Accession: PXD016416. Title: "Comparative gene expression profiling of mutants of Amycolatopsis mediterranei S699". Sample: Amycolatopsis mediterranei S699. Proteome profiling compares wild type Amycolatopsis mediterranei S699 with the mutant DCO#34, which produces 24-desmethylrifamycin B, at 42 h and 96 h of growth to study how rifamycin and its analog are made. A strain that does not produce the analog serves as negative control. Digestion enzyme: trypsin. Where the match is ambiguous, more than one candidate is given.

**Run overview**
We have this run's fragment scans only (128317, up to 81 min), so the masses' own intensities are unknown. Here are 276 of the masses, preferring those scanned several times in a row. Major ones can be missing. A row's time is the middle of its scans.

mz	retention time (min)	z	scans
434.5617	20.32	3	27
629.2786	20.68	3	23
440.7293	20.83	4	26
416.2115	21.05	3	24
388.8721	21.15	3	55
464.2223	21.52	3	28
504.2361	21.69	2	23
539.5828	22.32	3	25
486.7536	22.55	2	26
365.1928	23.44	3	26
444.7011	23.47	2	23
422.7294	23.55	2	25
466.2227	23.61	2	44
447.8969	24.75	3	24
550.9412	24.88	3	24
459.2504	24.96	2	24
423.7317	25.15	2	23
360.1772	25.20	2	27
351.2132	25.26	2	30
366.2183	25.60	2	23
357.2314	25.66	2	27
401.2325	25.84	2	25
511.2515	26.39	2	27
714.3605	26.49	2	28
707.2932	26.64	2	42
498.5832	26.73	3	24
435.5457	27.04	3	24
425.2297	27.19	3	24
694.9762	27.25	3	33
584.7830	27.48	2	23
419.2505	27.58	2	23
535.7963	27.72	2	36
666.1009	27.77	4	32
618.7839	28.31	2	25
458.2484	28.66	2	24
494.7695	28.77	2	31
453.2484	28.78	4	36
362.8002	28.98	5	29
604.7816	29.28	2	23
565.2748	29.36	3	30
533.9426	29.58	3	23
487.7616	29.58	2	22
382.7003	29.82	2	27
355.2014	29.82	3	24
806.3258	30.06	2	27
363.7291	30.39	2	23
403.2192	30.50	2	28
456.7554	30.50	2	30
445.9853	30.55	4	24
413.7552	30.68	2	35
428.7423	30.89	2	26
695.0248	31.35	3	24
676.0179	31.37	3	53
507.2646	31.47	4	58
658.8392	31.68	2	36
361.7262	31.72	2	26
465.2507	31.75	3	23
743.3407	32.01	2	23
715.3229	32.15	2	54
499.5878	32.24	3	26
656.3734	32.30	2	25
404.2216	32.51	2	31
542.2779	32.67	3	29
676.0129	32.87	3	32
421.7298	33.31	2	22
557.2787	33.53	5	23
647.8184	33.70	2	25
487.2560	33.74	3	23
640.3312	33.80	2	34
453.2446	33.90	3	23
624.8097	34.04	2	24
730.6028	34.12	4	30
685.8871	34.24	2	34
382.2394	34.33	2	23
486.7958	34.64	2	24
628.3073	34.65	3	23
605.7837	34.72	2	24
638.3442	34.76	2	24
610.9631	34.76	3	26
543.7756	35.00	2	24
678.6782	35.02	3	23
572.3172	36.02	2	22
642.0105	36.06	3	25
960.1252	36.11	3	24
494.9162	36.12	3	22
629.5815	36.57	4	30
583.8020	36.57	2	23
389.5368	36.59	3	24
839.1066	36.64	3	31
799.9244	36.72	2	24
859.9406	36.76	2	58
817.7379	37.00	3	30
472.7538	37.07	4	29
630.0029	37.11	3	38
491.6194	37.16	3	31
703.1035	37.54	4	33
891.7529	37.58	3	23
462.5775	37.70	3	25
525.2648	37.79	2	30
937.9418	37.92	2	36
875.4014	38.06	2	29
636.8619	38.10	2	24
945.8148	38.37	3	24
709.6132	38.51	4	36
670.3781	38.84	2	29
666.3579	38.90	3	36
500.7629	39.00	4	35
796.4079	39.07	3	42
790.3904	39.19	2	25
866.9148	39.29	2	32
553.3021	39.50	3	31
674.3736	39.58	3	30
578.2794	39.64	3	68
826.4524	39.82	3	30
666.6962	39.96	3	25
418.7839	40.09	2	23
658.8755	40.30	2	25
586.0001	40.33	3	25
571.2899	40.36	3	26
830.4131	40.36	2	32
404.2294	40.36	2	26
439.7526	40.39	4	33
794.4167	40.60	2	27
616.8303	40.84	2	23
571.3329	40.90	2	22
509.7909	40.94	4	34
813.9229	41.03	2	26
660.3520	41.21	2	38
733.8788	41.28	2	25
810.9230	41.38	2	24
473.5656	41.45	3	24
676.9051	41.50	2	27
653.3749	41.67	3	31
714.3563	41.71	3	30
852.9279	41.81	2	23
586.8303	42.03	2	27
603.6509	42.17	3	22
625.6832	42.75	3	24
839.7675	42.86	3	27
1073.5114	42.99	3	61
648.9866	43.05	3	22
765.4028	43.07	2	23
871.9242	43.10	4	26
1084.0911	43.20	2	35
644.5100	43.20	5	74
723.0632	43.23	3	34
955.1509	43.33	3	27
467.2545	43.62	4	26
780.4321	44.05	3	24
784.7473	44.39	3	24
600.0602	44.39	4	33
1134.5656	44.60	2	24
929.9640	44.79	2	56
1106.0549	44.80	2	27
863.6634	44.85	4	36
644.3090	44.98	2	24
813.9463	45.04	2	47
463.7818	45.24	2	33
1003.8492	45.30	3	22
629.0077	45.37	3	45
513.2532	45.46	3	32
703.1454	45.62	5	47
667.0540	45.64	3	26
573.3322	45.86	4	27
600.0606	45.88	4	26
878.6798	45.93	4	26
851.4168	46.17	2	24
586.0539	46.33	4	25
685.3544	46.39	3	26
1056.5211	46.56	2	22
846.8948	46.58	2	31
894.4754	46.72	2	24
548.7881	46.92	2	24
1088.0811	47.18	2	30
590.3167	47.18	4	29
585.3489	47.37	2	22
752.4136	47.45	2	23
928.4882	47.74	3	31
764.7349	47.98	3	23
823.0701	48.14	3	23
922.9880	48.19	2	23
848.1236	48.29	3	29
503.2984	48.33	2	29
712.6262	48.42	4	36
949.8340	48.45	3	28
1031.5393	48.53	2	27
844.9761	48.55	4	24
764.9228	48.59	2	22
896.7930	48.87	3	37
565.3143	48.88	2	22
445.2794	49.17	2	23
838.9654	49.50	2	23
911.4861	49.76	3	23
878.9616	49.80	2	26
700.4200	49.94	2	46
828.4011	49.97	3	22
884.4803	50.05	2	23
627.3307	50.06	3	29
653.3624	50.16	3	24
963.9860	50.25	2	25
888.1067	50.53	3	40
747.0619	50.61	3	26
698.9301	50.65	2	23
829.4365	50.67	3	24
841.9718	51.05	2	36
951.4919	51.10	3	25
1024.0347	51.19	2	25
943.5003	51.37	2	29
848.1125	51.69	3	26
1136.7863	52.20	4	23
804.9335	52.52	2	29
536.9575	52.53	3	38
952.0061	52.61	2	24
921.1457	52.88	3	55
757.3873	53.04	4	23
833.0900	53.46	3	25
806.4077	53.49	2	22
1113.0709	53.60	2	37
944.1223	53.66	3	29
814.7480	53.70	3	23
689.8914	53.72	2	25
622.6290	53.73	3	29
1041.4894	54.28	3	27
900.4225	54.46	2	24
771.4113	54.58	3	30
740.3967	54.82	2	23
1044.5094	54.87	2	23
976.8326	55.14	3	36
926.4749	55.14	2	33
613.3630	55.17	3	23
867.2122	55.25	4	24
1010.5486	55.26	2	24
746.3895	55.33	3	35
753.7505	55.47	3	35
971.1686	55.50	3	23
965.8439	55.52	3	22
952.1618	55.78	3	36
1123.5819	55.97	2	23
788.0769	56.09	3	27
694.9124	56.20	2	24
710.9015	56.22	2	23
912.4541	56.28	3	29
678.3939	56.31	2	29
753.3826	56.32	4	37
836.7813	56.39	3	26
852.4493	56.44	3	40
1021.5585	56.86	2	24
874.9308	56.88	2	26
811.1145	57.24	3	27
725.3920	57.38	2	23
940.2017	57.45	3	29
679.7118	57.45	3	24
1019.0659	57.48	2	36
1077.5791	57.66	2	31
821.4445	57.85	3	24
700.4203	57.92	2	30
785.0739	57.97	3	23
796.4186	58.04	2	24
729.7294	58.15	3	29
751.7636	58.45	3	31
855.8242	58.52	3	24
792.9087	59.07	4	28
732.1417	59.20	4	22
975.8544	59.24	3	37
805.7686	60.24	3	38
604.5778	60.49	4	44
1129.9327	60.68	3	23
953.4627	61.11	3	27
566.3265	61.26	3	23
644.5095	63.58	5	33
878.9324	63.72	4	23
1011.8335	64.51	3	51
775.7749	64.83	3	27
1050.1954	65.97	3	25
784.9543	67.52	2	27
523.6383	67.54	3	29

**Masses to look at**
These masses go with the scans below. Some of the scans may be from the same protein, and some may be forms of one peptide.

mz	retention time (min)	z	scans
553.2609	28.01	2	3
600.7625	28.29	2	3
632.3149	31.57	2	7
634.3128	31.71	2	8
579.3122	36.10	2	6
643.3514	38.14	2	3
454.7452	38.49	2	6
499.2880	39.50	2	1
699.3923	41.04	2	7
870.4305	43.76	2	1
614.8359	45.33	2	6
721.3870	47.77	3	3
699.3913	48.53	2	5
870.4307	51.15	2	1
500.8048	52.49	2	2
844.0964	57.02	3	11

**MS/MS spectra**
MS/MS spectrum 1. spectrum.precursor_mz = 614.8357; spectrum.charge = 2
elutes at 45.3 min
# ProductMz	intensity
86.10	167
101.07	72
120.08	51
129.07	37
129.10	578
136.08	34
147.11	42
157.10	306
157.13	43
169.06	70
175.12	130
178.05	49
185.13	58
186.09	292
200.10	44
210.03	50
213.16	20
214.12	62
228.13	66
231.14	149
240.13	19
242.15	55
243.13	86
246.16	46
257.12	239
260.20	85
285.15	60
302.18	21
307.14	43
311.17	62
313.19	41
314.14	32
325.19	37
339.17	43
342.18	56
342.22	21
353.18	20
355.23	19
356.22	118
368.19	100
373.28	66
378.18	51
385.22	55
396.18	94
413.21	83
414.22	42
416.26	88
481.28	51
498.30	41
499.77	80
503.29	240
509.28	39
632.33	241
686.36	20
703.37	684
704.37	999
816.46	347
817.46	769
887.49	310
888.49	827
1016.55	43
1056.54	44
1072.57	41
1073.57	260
Peptide: GVGQAIAESGLAR
ID confidence: 0.99
Annotation: 86.10: imm(L/I); 101.07: imm(Q); 129.10: a2; 157.10: b2; 175.12: y1; 214.12: b3; 242.15: internal GLA; 246.16: y2; 257.12: internal GQA; 285.15: internal VGQ; 313.19: internal QAI; 342.18: b4; 396.18: b5-NH3; 416.26: y4; 503.29: y5; 632.33: y6; 703.37: y7; 816.46: y8; 887.49: y9; 1072.57: y11

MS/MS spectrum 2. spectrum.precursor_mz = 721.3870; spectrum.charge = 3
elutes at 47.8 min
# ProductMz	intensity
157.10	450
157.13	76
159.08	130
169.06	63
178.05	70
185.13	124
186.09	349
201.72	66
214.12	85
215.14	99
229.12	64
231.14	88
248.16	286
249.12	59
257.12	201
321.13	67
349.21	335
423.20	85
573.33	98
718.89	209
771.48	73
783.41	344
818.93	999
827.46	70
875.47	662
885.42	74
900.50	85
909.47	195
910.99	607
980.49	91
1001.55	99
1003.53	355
Peptide: GVGQAIAESGLARDELFVTTK
ID confidence: 0.90
Annotation: 157.10: b2; 157.13: internal AI-CO; 185.13: internal AI; 186.09: internal GQ; 214.12: b3; 248.16: y2; 257.12: internal GQA; 349.21: y3; 718.89: y13++; 783.41: y14++; 818.93: y15++; 875.47: y16++; 910.99: y17++; 1003.53: y19++

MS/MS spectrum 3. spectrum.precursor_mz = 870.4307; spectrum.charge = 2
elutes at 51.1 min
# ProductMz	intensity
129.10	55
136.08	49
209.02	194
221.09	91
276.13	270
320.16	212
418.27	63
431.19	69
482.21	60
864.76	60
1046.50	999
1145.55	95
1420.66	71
Peptide: YGVFQVPDDETATAVK
ID confidence: 0.90
Annotation: 129.10: y1-H2O; 136.08: imm(Y); 221.09: b2; 276.13: internal FQ; 320.16: b3; 418.27: y4; 1046.50: y10

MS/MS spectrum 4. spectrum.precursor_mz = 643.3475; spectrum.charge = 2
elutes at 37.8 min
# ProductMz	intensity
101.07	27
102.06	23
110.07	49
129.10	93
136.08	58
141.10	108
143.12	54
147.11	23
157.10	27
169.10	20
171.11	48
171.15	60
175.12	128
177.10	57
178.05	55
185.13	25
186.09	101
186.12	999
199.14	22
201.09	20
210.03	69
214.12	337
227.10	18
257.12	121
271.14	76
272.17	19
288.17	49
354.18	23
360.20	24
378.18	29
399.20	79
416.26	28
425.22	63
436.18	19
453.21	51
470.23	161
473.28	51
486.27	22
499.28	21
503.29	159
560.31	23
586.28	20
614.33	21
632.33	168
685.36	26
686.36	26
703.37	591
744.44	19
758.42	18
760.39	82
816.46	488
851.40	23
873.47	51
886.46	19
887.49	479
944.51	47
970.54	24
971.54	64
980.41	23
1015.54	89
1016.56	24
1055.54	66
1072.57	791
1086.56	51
Relative to scan 1, the neutral mass is about 57.02 Da heavier. The peaks in common include that scan's y1, y4, y5, y6, y7, y8, y9 and y11. Shifted by that mass: that scan's b2 to 214.12, b3 to 271.14, b4 to 399.20.
Peptide: (+57.02)-GVGQAIAESGLAR
ID confidence: 0.65
Annotation: 101.07: imm(Q); 102.06: imm(E); 129.10: internal VG-CO; 143.12: internal GL-CO; 157.10: internal VG; 171.11: internal GL; 175.12: y1; 185.13: internal AI; 186.09: internal GQ; 186.12: a2; 201.09: internal AE; 214.12: b2; 257.12: internal GQA; 271.14: b3; 399.20: b4; 416.26: y4; 453.21: b5-NH3; 470.23: b5; 486.27: y5-NH3; 499.28: y10-H2O++; 503.29: y5; 614.33: y6-H2O; 632.33: y6; 685.36: y7-H2O; 703.37: y7; 816.46: y8; 887.49: y9; 1055.54: y11-NH3; 1072.57: y11

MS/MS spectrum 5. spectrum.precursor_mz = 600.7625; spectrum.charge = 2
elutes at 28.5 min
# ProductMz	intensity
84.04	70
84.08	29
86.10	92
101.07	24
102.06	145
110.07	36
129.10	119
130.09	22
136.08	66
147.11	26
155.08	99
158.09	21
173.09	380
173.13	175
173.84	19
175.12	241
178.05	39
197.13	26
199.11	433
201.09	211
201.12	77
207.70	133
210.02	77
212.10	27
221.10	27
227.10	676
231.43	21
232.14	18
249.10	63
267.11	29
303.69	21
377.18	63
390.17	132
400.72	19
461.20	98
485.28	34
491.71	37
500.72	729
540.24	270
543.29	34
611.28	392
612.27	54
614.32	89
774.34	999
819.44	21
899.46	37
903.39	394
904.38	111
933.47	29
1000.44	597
Peptide: AEPEYAYSDR
ID confidence: 0.99
Annotation: 84.04: imm(E-H2O); 102.06: imm(E); 136.08: imm(Y); 158.09: y1-NH3; 173.09: a2; 175.12: y1; 199.11: internal EP-CO; 201.09: b2; 227.10: internal EP; 377.18: y3; 390.17: internal PEY; 461.20: internal PEYA; 491.71: y8-H2O++; 500.72: y8++; 540.24: y4; 611.28: y5; 774.34: y6; 903.39: y7; 1000.44: y8

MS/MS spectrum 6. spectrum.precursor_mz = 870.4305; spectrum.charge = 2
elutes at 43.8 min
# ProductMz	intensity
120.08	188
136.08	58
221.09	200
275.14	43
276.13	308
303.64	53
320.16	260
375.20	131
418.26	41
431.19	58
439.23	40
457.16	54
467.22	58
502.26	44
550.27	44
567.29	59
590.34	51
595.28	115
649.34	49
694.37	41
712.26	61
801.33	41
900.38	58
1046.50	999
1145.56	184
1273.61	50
The same precursor as scan 3, but 7 min earlier. Recurring here: scan 3's b2, b3, y4 and y10.
Peptide: YGVFQVPDDETATAVK
ID confidence: 0.90
Annotation: 120.08: imm(F); 136.08: imm(Y); 221.09: b2; 276.13: internal FQ; 320.16: b3; 375.20: internal VFQ; 418.26: y4; 439.23: a4; 467.22: b4; 567.29: a5; 590.34: y6; 595.28: b5; 1046.50: y10; 1145.56: y11; 1273.61: y12

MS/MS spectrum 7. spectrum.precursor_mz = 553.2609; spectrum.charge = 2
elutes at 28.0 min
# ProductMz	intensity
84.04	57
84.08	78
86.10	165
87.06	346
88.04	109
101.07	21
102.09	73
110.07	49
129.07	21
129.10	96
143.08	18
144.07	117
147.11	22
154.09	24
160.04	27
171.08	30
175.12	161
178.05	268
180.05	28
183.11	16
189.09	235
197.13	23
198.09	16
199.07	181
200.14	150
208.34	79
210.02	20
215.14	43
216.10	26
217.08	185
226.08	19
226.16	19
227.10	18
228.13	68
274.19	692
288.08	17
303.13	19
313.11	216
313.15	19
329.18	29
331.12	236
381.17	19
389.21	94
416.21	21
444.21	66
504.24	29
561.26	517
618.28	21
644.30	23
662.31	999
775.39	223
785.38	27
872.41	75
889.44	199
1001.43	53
Peptide: DTNLTGDDVR
ID confidence: 0.99
Annotation: 86.10: imm(L/I); 87.06: imm(N); 88.04: a1; 175.12: y1; 189.09: a2; 197.13: internal LT-H2O; 198.09: internal TN-H2O; 199.07: b2-H2O; 200.14: internal NL-CO; 215.14: internal LT; 216.10: internal TN; 217.08: b2; 228.13: internal NL; 274.19: y2; 303.13: a3; 313.11: b3-H2O; 329.18: internal TNL; 331.12: b3; 389.21: y3; 416.21: a4; 444.21: b4; 504.24: y4; 561.26: y5; 644.30: y6-H2O; 662.31: y6; 775.39: y7; 872.41: y8-NH3; 889.44: y8

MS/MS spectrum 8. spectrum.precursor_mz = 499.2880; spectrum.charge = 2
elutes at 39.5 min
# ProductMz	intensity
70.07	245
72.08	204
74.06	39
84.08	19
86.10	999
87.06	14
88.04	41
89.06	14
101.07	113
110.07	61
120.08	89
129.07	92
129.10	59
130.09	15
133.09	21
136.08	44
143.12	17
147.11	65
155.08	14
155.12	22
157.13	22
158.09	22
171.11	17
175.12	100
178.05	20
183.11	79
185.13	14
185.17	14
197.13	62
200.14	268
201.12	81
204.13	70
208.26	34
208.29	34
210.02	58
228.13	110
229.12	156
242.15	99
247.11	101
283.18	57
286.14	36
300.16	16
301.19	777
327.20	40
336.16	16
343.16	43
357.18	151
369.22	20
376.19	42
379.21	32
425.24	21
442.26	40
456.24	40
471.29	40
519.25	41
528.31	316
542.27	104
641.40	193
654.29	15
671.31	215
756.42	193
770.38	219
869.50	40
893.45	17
Peptide: GALDIGGLPGK
ID confidence: 0.99
Annotation: 70.07: imm(P); 84.08: imm(K-NH3); 86.10: imm(L/I); 88.04: imm(D); 101.07: a2; 129.07: b2; 129.10: y1-H2O; 130.09: y1-NH3; 143.12: internal IG-CO; 147.11: y1; 155.08: internal PG; 157.13: internal AL-CO; 171.11: internal IG; 185.13: internal AL; 201.12: internal LD-CO; 204.13: y2; 228.13: internal IGG; 229.12: internal LD; 242.15: b3; 283.18: y3-H2O; 286.14: internal DIG; 300.16: internal ALD; 301.19: y3; 343.16: internal DIGG; 357.18: b4; 471.29: y5; 528.31: y6; 641.40: y7; 756.42: y8; 869.50: y9

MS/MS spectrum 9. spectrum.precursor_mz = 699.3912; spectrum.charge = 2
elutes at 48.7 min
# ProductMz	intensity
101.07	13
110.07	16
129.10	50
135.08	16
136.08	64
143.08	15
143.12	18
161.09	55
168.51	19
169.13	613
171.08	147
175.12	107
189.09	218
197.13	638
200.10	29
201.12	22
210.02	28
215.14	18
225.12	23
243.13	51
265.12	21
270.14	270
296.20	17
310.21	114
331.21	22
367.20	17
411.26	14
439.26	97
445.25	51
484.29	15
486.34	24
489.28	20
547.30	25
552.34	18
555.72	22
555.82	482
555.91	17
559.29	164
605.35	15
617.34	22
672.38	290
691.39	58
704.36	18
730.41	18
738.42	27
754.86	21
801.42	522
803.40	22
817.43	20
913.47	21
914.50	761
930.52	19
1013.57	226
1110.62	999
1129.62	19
Peptide: TSVPVIELNNGVR
ID confidence: 0.99
Annotation: 161.09: a2; 169.13: internal VP-CO; 171.08: b2-H2O; 175.12: y1; 189.09: b2; 197.13: internal VP; 215.14: internal IE-CO; 225.12: internal IE-H2O; 243.13: internal IE; 270.14: b3-H2O; 296.20: internal VPV; 310.21: internal PVI; 331.21: y3; 367.20: b4-H2O; 439.26: internal PVIE; 445.25: y4; 547.30: y10-NH3++; 552.34: internal PVIEL; 555.82: y10++; 559.29: y5; 605.35: y11++; 672.38: y6; 801.42: y7; 914.50: y8; 1013.57: y9; 1110.62: y10

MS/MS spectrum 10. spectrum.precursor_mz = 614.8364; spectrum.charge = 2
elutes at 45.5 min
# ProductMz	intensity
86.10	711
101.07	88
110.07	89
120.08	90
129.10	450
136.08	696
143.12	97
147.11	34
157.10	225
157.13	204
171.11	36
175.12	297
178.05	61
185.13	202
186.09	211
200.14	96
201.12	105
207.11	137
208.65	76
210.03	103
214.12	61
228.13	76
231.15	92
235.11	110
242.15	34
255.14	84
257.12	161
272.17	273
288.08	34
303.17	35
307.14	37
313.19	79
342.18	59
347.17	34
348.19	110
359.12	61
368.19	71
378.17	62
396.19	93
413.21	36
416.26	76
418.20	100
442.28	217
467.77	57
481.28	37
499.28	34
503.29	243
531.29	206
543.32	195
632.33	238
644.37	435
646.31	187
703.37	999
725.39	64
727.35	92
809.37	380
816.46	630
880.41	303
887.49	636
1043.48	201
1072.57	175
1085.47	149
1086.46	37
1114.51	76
The same precursor as scan 1 and at about the same time. Shared peaks include scan 1's y1, y4, y5, y6, y7, y8, y9 and y11.
Peptide: GVGQAIAESGLAR
ID confidence: 0.99
Annotation: 86.10: imm(L/I); 101.07: imm(Q); 129.10: a2; 143.12: internal GL-CO; 157.10: b2; 157.13: internal AI-CO; 171.11: internal GL; 175.12: y1; 185.13: internal AI; 186.09: internal GQ; 214.12: b3; 242.15: internal GLA; 257.12: internal GQA; 313.19: internal QAI; 342.18: b4; 396.19: b5-NH3; 413.21: b5; 416.26: y4; 499.28: y10-H2O++; 503.29: y5; 632.33: y6; 703.37: y7; 816.46: y8; 887.49: y9; 1072.57: y11
Looks chimeric with: TFHQGGVAGDDITTGLPR/3 at m/z 614.64, with 272.17: y2; 442.28: y4; 543.32: y5; 644.37: y6; 727.35: b7

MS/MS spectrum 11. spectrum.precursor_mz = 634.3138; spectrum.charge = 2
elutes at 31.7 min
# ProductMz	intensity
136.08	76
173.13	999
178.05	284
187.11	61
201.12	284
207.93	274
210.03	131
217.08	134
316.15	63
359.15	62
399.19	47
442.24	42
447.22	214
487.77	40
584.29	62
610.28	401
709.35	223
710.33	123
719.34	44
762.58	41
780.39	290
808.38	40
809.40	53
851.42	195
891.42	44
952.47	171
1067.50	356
Peptide: SIDTAAVYGNEK
ID confidence: 0.99
Annotation: 136.08: imm(Y); 173.13: a2; 201.12: b2; 217.08: internal DT; 316.15: b3; 359.15: internal DTAA; 399.19: b4-H2O; 447.22: y4; 610.28: y5; 709.35: y6; 780.39: y7; 851.42: y8; 952.47: y9; 1067.50: y10

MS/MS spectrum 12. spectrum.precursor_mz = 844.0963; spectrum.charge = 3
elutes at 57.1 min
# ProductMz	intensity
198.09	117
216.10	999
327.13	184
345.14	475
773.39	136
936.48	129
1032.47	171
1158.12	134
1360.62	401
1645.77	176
Peptide: NTEVQSLITALGTGIHDEFDLEK
ID confidence: 0.60
Annotation: 198.09: b2-H2O; 216.10: b2; 327.13: b3-H2O; 345.14: b3; 936.48: y17++; 1032.47: y8; 1360.62: y12

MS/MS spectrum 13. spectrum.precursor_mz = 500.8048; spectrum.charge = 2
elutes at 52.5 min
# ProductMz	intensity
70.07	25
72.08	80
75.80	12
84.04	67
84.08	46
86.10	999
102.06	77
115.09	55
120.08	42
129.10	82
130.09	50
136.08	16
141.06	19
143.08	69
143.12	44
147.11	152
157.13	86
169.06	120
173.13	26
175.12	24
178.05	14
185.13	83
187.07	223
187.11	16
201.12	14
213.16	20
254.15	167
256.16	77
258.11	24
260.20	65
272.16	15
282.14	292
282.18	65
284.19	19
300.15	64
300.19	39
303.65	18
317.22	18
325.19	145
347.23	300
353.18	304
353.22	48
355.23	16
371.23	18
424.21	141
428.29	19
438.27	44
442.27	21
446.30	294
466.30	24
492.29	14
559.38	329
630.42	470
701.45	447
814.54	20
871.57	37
Peptide: EGLAAIVSIK
ID confidence: 0.99
Annotation: 72.08: imm(V); 84.04: imm(E-H2O); 84.08: imm(K-NH3); 86.10: imm(L/I); 102.06: a1; 115.09: internal AA-CO; 129.10: y1-H2O; 130.09: y1-NH3; 143.08: internal AA; 147.11: y1; 157.13: internal LA-CO; 169.06: b2-H2O; 173.13: internal SI-CO; 185.13: internal LA; 187.07: b2; 187.11: internal VS; 201.12: internal SI; 213.16: internal IV; 256.16: internal LAA; 260.20: y2; 272.16: a3; 282.14: b3-H2O; 282.18: internal IVS-H2O; 284.19: internal AIV; 300.15: b3; 300.19: internal IVS; 347.23: y3; 353.18: b4-H2O; 355.23: internal AAIV; 371.23: internal AIVS; 446.30: y4; 492.29: parent-NH3++; 559.38: y5; 630.42: y6; 701.45: y7; 814.54: y8

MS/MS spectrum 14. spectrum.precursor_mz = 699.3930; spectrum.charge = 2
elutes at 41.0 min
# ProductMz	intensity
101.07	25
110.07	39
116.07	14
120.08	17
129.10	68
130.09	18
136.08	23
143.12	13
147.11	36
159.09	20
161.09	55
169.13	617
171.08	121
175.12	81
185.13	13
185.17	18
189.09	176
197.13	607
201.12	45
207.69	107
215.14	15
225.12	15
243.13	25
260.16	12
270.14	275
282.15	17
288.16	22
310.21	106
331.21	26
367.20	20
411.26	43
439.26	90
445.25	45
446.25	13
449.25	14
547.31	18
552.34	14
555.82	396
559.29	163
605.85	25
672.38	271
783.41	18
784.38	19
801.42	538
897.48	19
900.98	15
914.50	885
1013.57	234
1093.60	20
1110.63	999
Same precursor as scan 9, but 8 min earlier. Recurring here: that scan's y4, y5, y6, y7, y8, y9, y10 and y10++.
Peptide: TSVPVIELNNGVR
ID confidence: 0.99
Annotation: 161.09: a2; 169.13: internal VP-CO; 171.08: b2-H2O; 175.12: y1; 189.09: b2; 197.13: internal VP; 215.14: internal IE-CO; 225.12: internal IE-H2O; 243.13: internal IE; 260.16: a3; 270.14: b3-H2O; 288.16: b3; 310.21: internal PVI; 331.21: y3; 367.20: b4-H2O; 439.26: internal PVIE; 445.25: y4; 547.31: y10-NH3++; 552.34: internal PVIEL; 555.82: y10++; 559.29: y5; 672.38: y6; 783.41: y7-H2O; 801.42: y7; 897.48: y8-NH3; 914.50: y8; 1013.57: y9; 1093.60: y10-NH3; 1110.63: y10

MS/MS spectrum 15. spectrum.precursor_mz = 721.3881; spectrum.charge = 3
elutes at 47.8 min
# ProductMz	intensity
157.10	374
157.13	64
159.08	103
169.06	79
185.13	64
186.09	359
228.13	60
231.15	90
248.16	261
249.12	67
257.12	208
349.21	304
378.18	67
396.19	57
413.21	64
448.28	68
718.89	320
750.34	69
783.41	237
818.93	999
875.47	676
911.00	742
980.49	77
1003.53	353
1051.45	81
Same precursor as scan 2 and at about the same time. Recurring here: that scan's y2, y3, y13++, y14++, y15++, y16++, y17++ and y19++.
Peptide: GVGQAIAESGLARDELFVTTK
ID confidence: 0.90
Annotation: 157.10: b2; 157.13: internal AI-CO; 185.13: internal AI; 186.09: internal GQ; 248.16: y2; 257.12: internal GQA; 349.21: y3; 396.19: b5-NH3; 413.21: b5; 448.28: y4; 718.89: y13++; 783.41: y14++; 818.93: y15++; 875.47: y16++; 911.00: y17++; 1003.53: y19++

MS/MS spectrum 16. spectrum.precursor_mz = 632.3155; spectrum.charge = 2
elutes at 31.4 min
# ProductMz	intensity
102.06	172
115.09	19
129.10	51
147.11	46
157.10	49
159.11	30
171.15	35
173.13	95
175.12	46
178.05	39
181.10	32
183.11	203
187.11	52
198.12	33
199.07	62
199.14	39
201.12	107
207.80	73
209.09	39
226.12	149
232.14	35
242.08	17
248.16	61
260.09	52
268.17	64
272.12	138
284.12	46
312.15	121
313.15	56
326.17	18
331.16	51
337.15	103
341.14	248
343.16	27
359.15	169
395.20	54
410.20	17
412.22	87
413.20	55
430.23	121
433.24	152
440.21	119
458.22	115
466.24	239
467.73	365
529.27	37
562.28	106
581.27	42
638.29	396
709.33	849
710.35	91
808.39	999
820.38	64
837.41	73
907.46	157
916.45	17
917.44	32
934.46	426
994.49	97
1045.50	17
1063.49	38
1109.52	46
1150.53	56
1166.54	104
Peptide: LSEPQFEGQTK
ID confidence: 0.99
Annotation: 102.06: imm(E); 129.10: y1-H2O; 147.11: y1; 173.13: a2; 183.11: b2-H2O; 201.12: b2; 248.16: y2; 312.15: b3-H2O; 410.20: y7-H2O++; 433.24: y4; 467.73: y8++; 562.28: y5; 820.38: y7-NH3; 837.41: y7; 916.45: y8-H2O; 917.44: y8-NH3; 934.46: y8; 1045.50: y9-H2O; 1150.53: y10
Looks chimeric with: VGDSVVAGDAYGR/2 at m/z 633.31, with 157.10: b2; 175.12: y1; 232.14: y2; 272.12: b3; 359.15: b4; 458.22: b5; 466.24: y4; 581.27: y5; 638.29: y6; 709.33: y7; 808.39: y8; 907.46: y9; 994.49: y10; 1109.52: y11; 1166.54: y12

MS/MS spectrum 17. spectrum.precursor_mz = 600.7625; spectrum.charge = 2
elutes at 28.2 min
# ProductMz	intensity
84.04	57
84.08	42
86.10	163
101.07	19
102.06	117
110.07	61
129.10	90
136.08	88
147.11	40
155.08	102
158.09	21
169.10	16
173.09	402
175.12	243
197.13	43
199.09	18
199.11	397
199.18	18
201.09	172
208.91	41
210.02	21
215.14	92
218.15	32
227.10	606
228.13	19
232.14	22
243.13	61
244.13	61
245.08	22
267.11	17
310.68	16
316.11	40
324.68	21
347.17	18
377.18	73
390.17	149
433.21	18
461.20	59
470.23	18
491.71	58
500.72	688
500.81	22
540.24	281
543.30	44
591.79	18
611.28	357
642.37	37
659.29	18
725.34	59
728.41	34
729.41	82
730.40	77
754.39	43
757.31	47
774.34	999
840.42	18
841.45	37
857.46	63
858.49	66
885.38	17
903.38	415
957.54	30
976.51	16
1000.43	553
Same precursor as scan 5 and at about the same time. Shared peaks include scan 5's y1, y3, y4, y5, y6, y7, y8 and y8++.
Peptide: AEPEYAYSDR
ID confidence: 0.99
Annotation: 84.04: imm(E-H2O); 102.06: imm(E); 136.08: imm(Y); 158.09: y1-NH3; 173.09: a2; 175.12: y1; 199.11: internal EP-CO; 201.09: b2; 227.10: internal EP; 377.18: y3; 390.17: internal PEY; 461.20: internal PEYA; 491.71: y8-H2O++; 500.72: y8++; 540.24: y4; 611.28: y5; 757.31: y6-NH3; 774.34: y6; 885.38: y7-H2O; 903.38: y7; 1000.43: y8

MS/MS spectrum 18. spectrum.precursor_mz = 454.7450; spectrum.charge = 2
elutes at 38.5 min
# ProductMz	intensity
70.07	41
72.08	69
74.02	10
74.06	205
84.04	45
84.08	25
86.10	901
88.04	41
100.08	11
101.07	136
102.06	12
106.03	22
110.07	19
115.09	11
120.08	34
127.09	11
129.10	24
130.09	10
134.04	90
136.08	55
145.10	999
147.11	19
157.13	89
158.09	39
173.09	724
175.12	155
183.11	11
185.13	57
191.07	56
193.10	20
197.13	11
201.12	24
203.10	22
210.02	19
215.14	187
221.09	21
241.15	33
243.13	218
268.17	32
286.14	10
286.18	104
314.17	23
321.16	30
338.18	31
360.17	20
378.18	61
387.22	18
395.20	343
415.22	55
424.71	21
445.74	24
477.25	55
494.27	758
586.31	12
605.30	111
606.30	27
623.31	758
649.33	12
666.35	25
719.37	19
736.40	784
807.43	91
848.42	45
Peptide: TALEVGYR
ID confidence: 0.99
Annotation: 72.08: imm(V); 74.06: a1; 84.04: imm(E-H2O); 86.10: imm(L/I); 102.06: imm(E); 136.08: imm(Y); 145.10: a2; 157.13: internal AL-CO; 158.09: y1-NH3; 173.09: b2; 175.12: y1; 185.13: internal AL; 193.10: internal GY-CO; 215.14: internal LE-CO; 221.09: internal GY; 243.13: internal LE; 268.17: b3-H2O; 286.14: internal EVG; 286.18: b3; 314.17: internal ALE; 321.16: y2-NH3; 338.18: y2; 378.18: y3-NH3; 387.22: a4; 395.20: y3; 415.22: b4; 445.74: parent-H2O++; 477.25: y4-NH3; 494.27: y4; 605.30: y5-H2O; 623.31: y5; 719.37: y6-NH3; 736.40: y6; 807.43: y7

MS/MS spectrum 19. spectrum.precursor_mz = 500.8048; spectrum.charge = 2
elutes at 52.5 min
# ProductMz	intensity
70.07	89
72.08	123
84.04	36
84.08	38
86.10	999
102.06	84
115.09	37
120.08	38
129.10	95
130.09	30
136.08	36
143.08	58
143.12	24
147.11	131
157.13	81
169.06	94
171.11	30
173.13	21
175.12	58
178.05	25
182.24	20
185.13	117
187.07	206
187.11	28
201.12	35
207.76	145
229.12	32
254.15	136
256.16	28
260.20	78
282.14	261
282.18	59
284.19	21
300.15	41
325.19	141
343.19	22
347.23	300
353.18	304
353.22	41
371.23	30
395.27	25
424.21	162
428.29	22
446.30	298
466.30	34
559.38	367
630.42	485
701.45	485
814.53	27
Same precursor as scan 13 and at about the same time. Shared peaks include that scan's y1, y2, y3, y4, y5, y6, y7 and y8.
Peptide: EGLAAIVSIK
ID confidence: 0.99
Annotation: 72.08: imm(V); 84.04: imm(E-H2O); 84.08: imm(K-NH3); 86.10: imm(L/I); 102.06: a1; 115.09: internal AA-CO; 129.10: y1-H2O; 130.09: y1-NH3; 143.08: internal AA; 143.12: internal GL-CO; 147.11: y1; 157.13: internal LA-CO; 169.06: b2-H2O; 171.11: internal GL; 173.13: internal SI-CO; 185.13: internal LA; 187.07: b2; 187.11: internal VS; 201.12: internal SI; 256.16: internal LAA; 260.20: y2; 282.14: b3-H2O; 284.19: internal AIV; 300.15: b3; 347.23: y3; 353.18: b4-H2O; 371.23: internal AIVS; 424.21: b5-H2O; 428.29: y4-H2O; 446.30: y4; 559.38: y5; 630.42: y6; 701.45: y7; 814.53: y8

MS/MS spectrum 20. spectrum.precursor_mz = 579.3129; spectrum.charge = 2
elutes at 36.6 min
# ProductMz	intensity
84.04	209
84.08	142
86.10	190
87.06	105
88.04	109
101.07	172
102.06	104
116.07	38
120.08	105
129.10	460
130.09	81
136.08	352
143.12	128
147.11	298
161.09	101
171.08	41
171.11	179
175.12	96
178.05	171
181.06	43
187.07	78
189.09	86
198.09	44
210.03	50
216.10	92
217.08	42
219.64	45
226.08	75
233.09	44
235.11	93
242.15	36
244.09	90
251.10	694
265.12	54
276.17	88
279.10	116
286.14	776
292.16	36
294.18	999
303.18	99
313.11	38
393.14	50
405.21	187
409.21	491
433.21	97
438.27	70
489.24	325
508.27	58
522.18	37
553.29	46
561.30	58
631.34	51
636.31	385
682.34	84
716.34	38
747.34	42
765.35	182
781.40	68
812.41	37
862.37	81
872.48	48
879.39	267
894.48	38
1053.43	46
Peptide: DAVIQAGVEAGK
ID confidence: 0.90
Annotation: 84.04: imm(E-H2O); 84.08: imm(K-NH3); 86.10: imm(L/I); 88.04: a1; 101.07: imm(Q); 102.06: imm(E); 129.10: y1-H2O; 130.09: y1-NH3; 147.11: y1; 187.07: b2; 286.14: b3; 631.34: y7; 872.48: y9

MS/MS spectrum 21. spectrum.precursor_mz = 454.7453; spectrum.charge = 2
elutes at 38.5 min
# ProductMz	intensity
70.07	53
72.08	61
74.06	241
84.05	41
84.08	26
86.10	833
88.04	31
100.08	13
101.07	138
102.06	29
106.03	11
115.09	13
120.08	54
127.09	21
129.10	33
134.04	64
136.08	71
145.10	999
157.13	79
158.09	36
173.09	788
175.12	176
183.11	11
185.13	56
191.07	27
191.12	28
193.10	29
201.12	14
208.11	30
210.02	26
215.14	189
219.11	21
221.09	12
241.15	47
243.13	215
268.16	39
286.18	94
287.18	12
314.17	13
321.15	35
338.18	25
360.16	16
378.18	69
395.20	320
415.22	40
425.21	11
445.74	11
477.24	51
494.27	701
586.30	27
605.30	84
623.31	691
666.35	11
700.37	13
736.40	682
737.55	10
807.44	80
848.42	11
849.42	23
The same precursor as scan 18 and at about the same time. Shared peaks include scan 18's b4, y1, y2, y3, y4, y5, y6 and y7.
Peptide: TALEVGYR
ID confidence: 0.99
Annotation: 72.08: imm(V); 74.06: a1; 84.05: imm(E-H2O); 86.10: imm(L/I); 102.06: imm(E); 136.08: imm(Y); 145.10: a2; 157.13: internal AL-CO; 158.09: y1-NH3; 173.09: b2; 175.12: y1; 185.13: internal AL; 193.10: internal GY-CO; 215.14: internal LE-CO; 221.09: internal GY; 243.13: internal LE; 268.16: b3-H2O; 286.18: b3; 314.17: internal ALE; 321.15: y2-NH3; 338.18: y2; 378.18: y3-NH3; 395.20: y3; 415.22: b4; 445.74: parent-H2O++; 477.24: y4-NH3; 494.27: y4; 605.30: y5-H2O; 623.31: y5; 736.40: y6; 807.44: y7

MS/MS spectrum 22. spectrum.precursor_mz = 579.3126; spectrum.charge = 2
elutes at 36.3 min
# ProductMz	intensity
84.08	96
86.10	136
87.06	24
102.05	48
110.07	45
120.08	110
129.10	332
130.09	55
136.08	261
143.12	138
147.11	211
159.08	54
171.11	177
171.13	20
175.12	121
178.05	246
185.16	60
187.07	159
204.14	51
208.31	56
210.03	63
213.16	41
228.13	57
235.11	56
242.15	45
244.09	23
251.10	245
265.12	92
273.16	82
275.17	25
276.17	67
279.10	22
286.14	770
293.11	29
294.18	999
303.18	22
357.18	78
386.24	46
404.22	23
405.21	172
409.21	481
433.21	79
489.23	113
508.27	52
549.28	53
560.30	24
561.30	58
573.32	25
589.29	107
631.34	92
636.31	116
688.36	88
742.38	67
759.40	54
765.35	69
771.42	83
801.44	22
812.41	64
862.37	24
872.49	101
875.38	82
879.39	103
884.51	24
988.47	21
The same precursor as scan 20 and at about the same time. The peaks in common include that scan's b2, b3, y1, y7 and y9.
Peptide: DAVIQAGVEAGK
ID confidence: 0.99
Annotation: 84.08: imm(K-NH3); 86.10: imm(L/I); 102.05: imm(E); 129.10: y1-H2O; 130.09: y1-NH3; 147.11: y1; 159.08: a2; 187.07: b2; 204.14: y2; 228.13: internal AGV; 275.17: y3; 286.14: b3; 357.18: internal AGVE; 404.22: y4; 560.30: y6; 631.34: y7; 742.38: y8-NH3; 759.40: y8; 872.49: y9

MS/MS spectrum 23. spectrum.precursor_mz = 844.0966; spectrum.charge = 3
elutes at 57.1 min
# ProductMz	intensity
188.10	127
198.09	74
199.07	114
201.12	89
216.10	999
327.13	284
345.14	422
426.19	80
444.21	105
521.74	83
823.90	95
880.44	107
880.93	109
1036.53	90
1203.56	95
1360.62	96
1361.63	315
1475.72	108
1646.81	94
Peptide: NTEVQSLITALGTGIHDEFDLEK
ID confidence: 0.60
Annotation: 188.10: a2; 198.09: b2-H2O; 199.07: b2-NH3; 201.12: internal SL; 216.10: b2; 327.13: b3-H2O; 345.14: b3; 426.19: b4-H2O; 444.21: b4; 1360.62: y12

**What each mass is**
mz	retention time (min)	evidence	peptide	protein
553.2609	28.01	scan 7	DTNLTGDDVR	gyrB
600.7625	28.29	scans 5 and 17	AEPEYAYSDR	gyrB
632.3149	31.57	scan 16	LSEPQFEGQTK	gyrB
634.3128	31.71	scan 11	SIDTAAVYGNEK	Oxidoreductase (A0A9R0P331)
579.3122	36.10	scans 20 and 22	DAVIQAGVEAGK	gyrB
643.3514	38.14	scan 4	(+57.02)-GVGQAIAESGLAR (uncertain)	Oxidoreductase (A0A9R0P331), if the peptide is right
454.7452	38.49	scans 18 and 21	TALEVGYR	Oxidoreductase (A0A9R0P331)
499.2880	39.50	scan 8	GALDIGGLPGK	gyrB
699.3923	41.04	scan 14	TSVPVIELNNGVR	Oxidoreductase (A0A9R0P331)
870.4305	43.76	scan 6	YGVFQVPDDETATAVK	Oxidoreductase (A0A9R0P331)
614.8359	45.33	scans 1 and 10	GVGQAIAESGLAR	Oxidoreductase (A0A9R0P331)
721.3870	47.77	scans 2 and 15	GVGQAIAESGLARDELFVTTK	Oxidoreductase (A0A9R0P331)
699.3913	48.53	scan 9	TSVPVIELNNGVR	Oxidoreductase (A0A9R0P331)
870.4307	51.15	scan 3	YGVFQVPDDETATAVK	Oxidoreductase (A0A9R0P331)
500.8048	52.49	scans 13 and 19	EGLAAIVSIK	gyrB
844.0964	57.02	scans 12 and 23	NTEVQSLITALGTGIHDEFDLEK (uncertain)	gyrB, if the peptide is right

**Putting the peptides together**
- Scans 1, 2, 3, 6, 9, 10, 11, 14, 15, 18 and 21: 6 peptides of Oxidoreductase (RAM_34775, A0A9R0P331). These scans cover residues 2-14 and 20-76 of its 277 residues. Scan 4 may belong here too.
- Scans 5, 7, 8, 13, 16, 17, 19, 20 and 22: 6 peptides of DNA gyrase subunit B (gyrB, A0A9R0U4A8). These scans cover residues 322-352, 411-421, 556-565 and 568-579 of its 655 residues. Scans 12 and 23 may belong here too.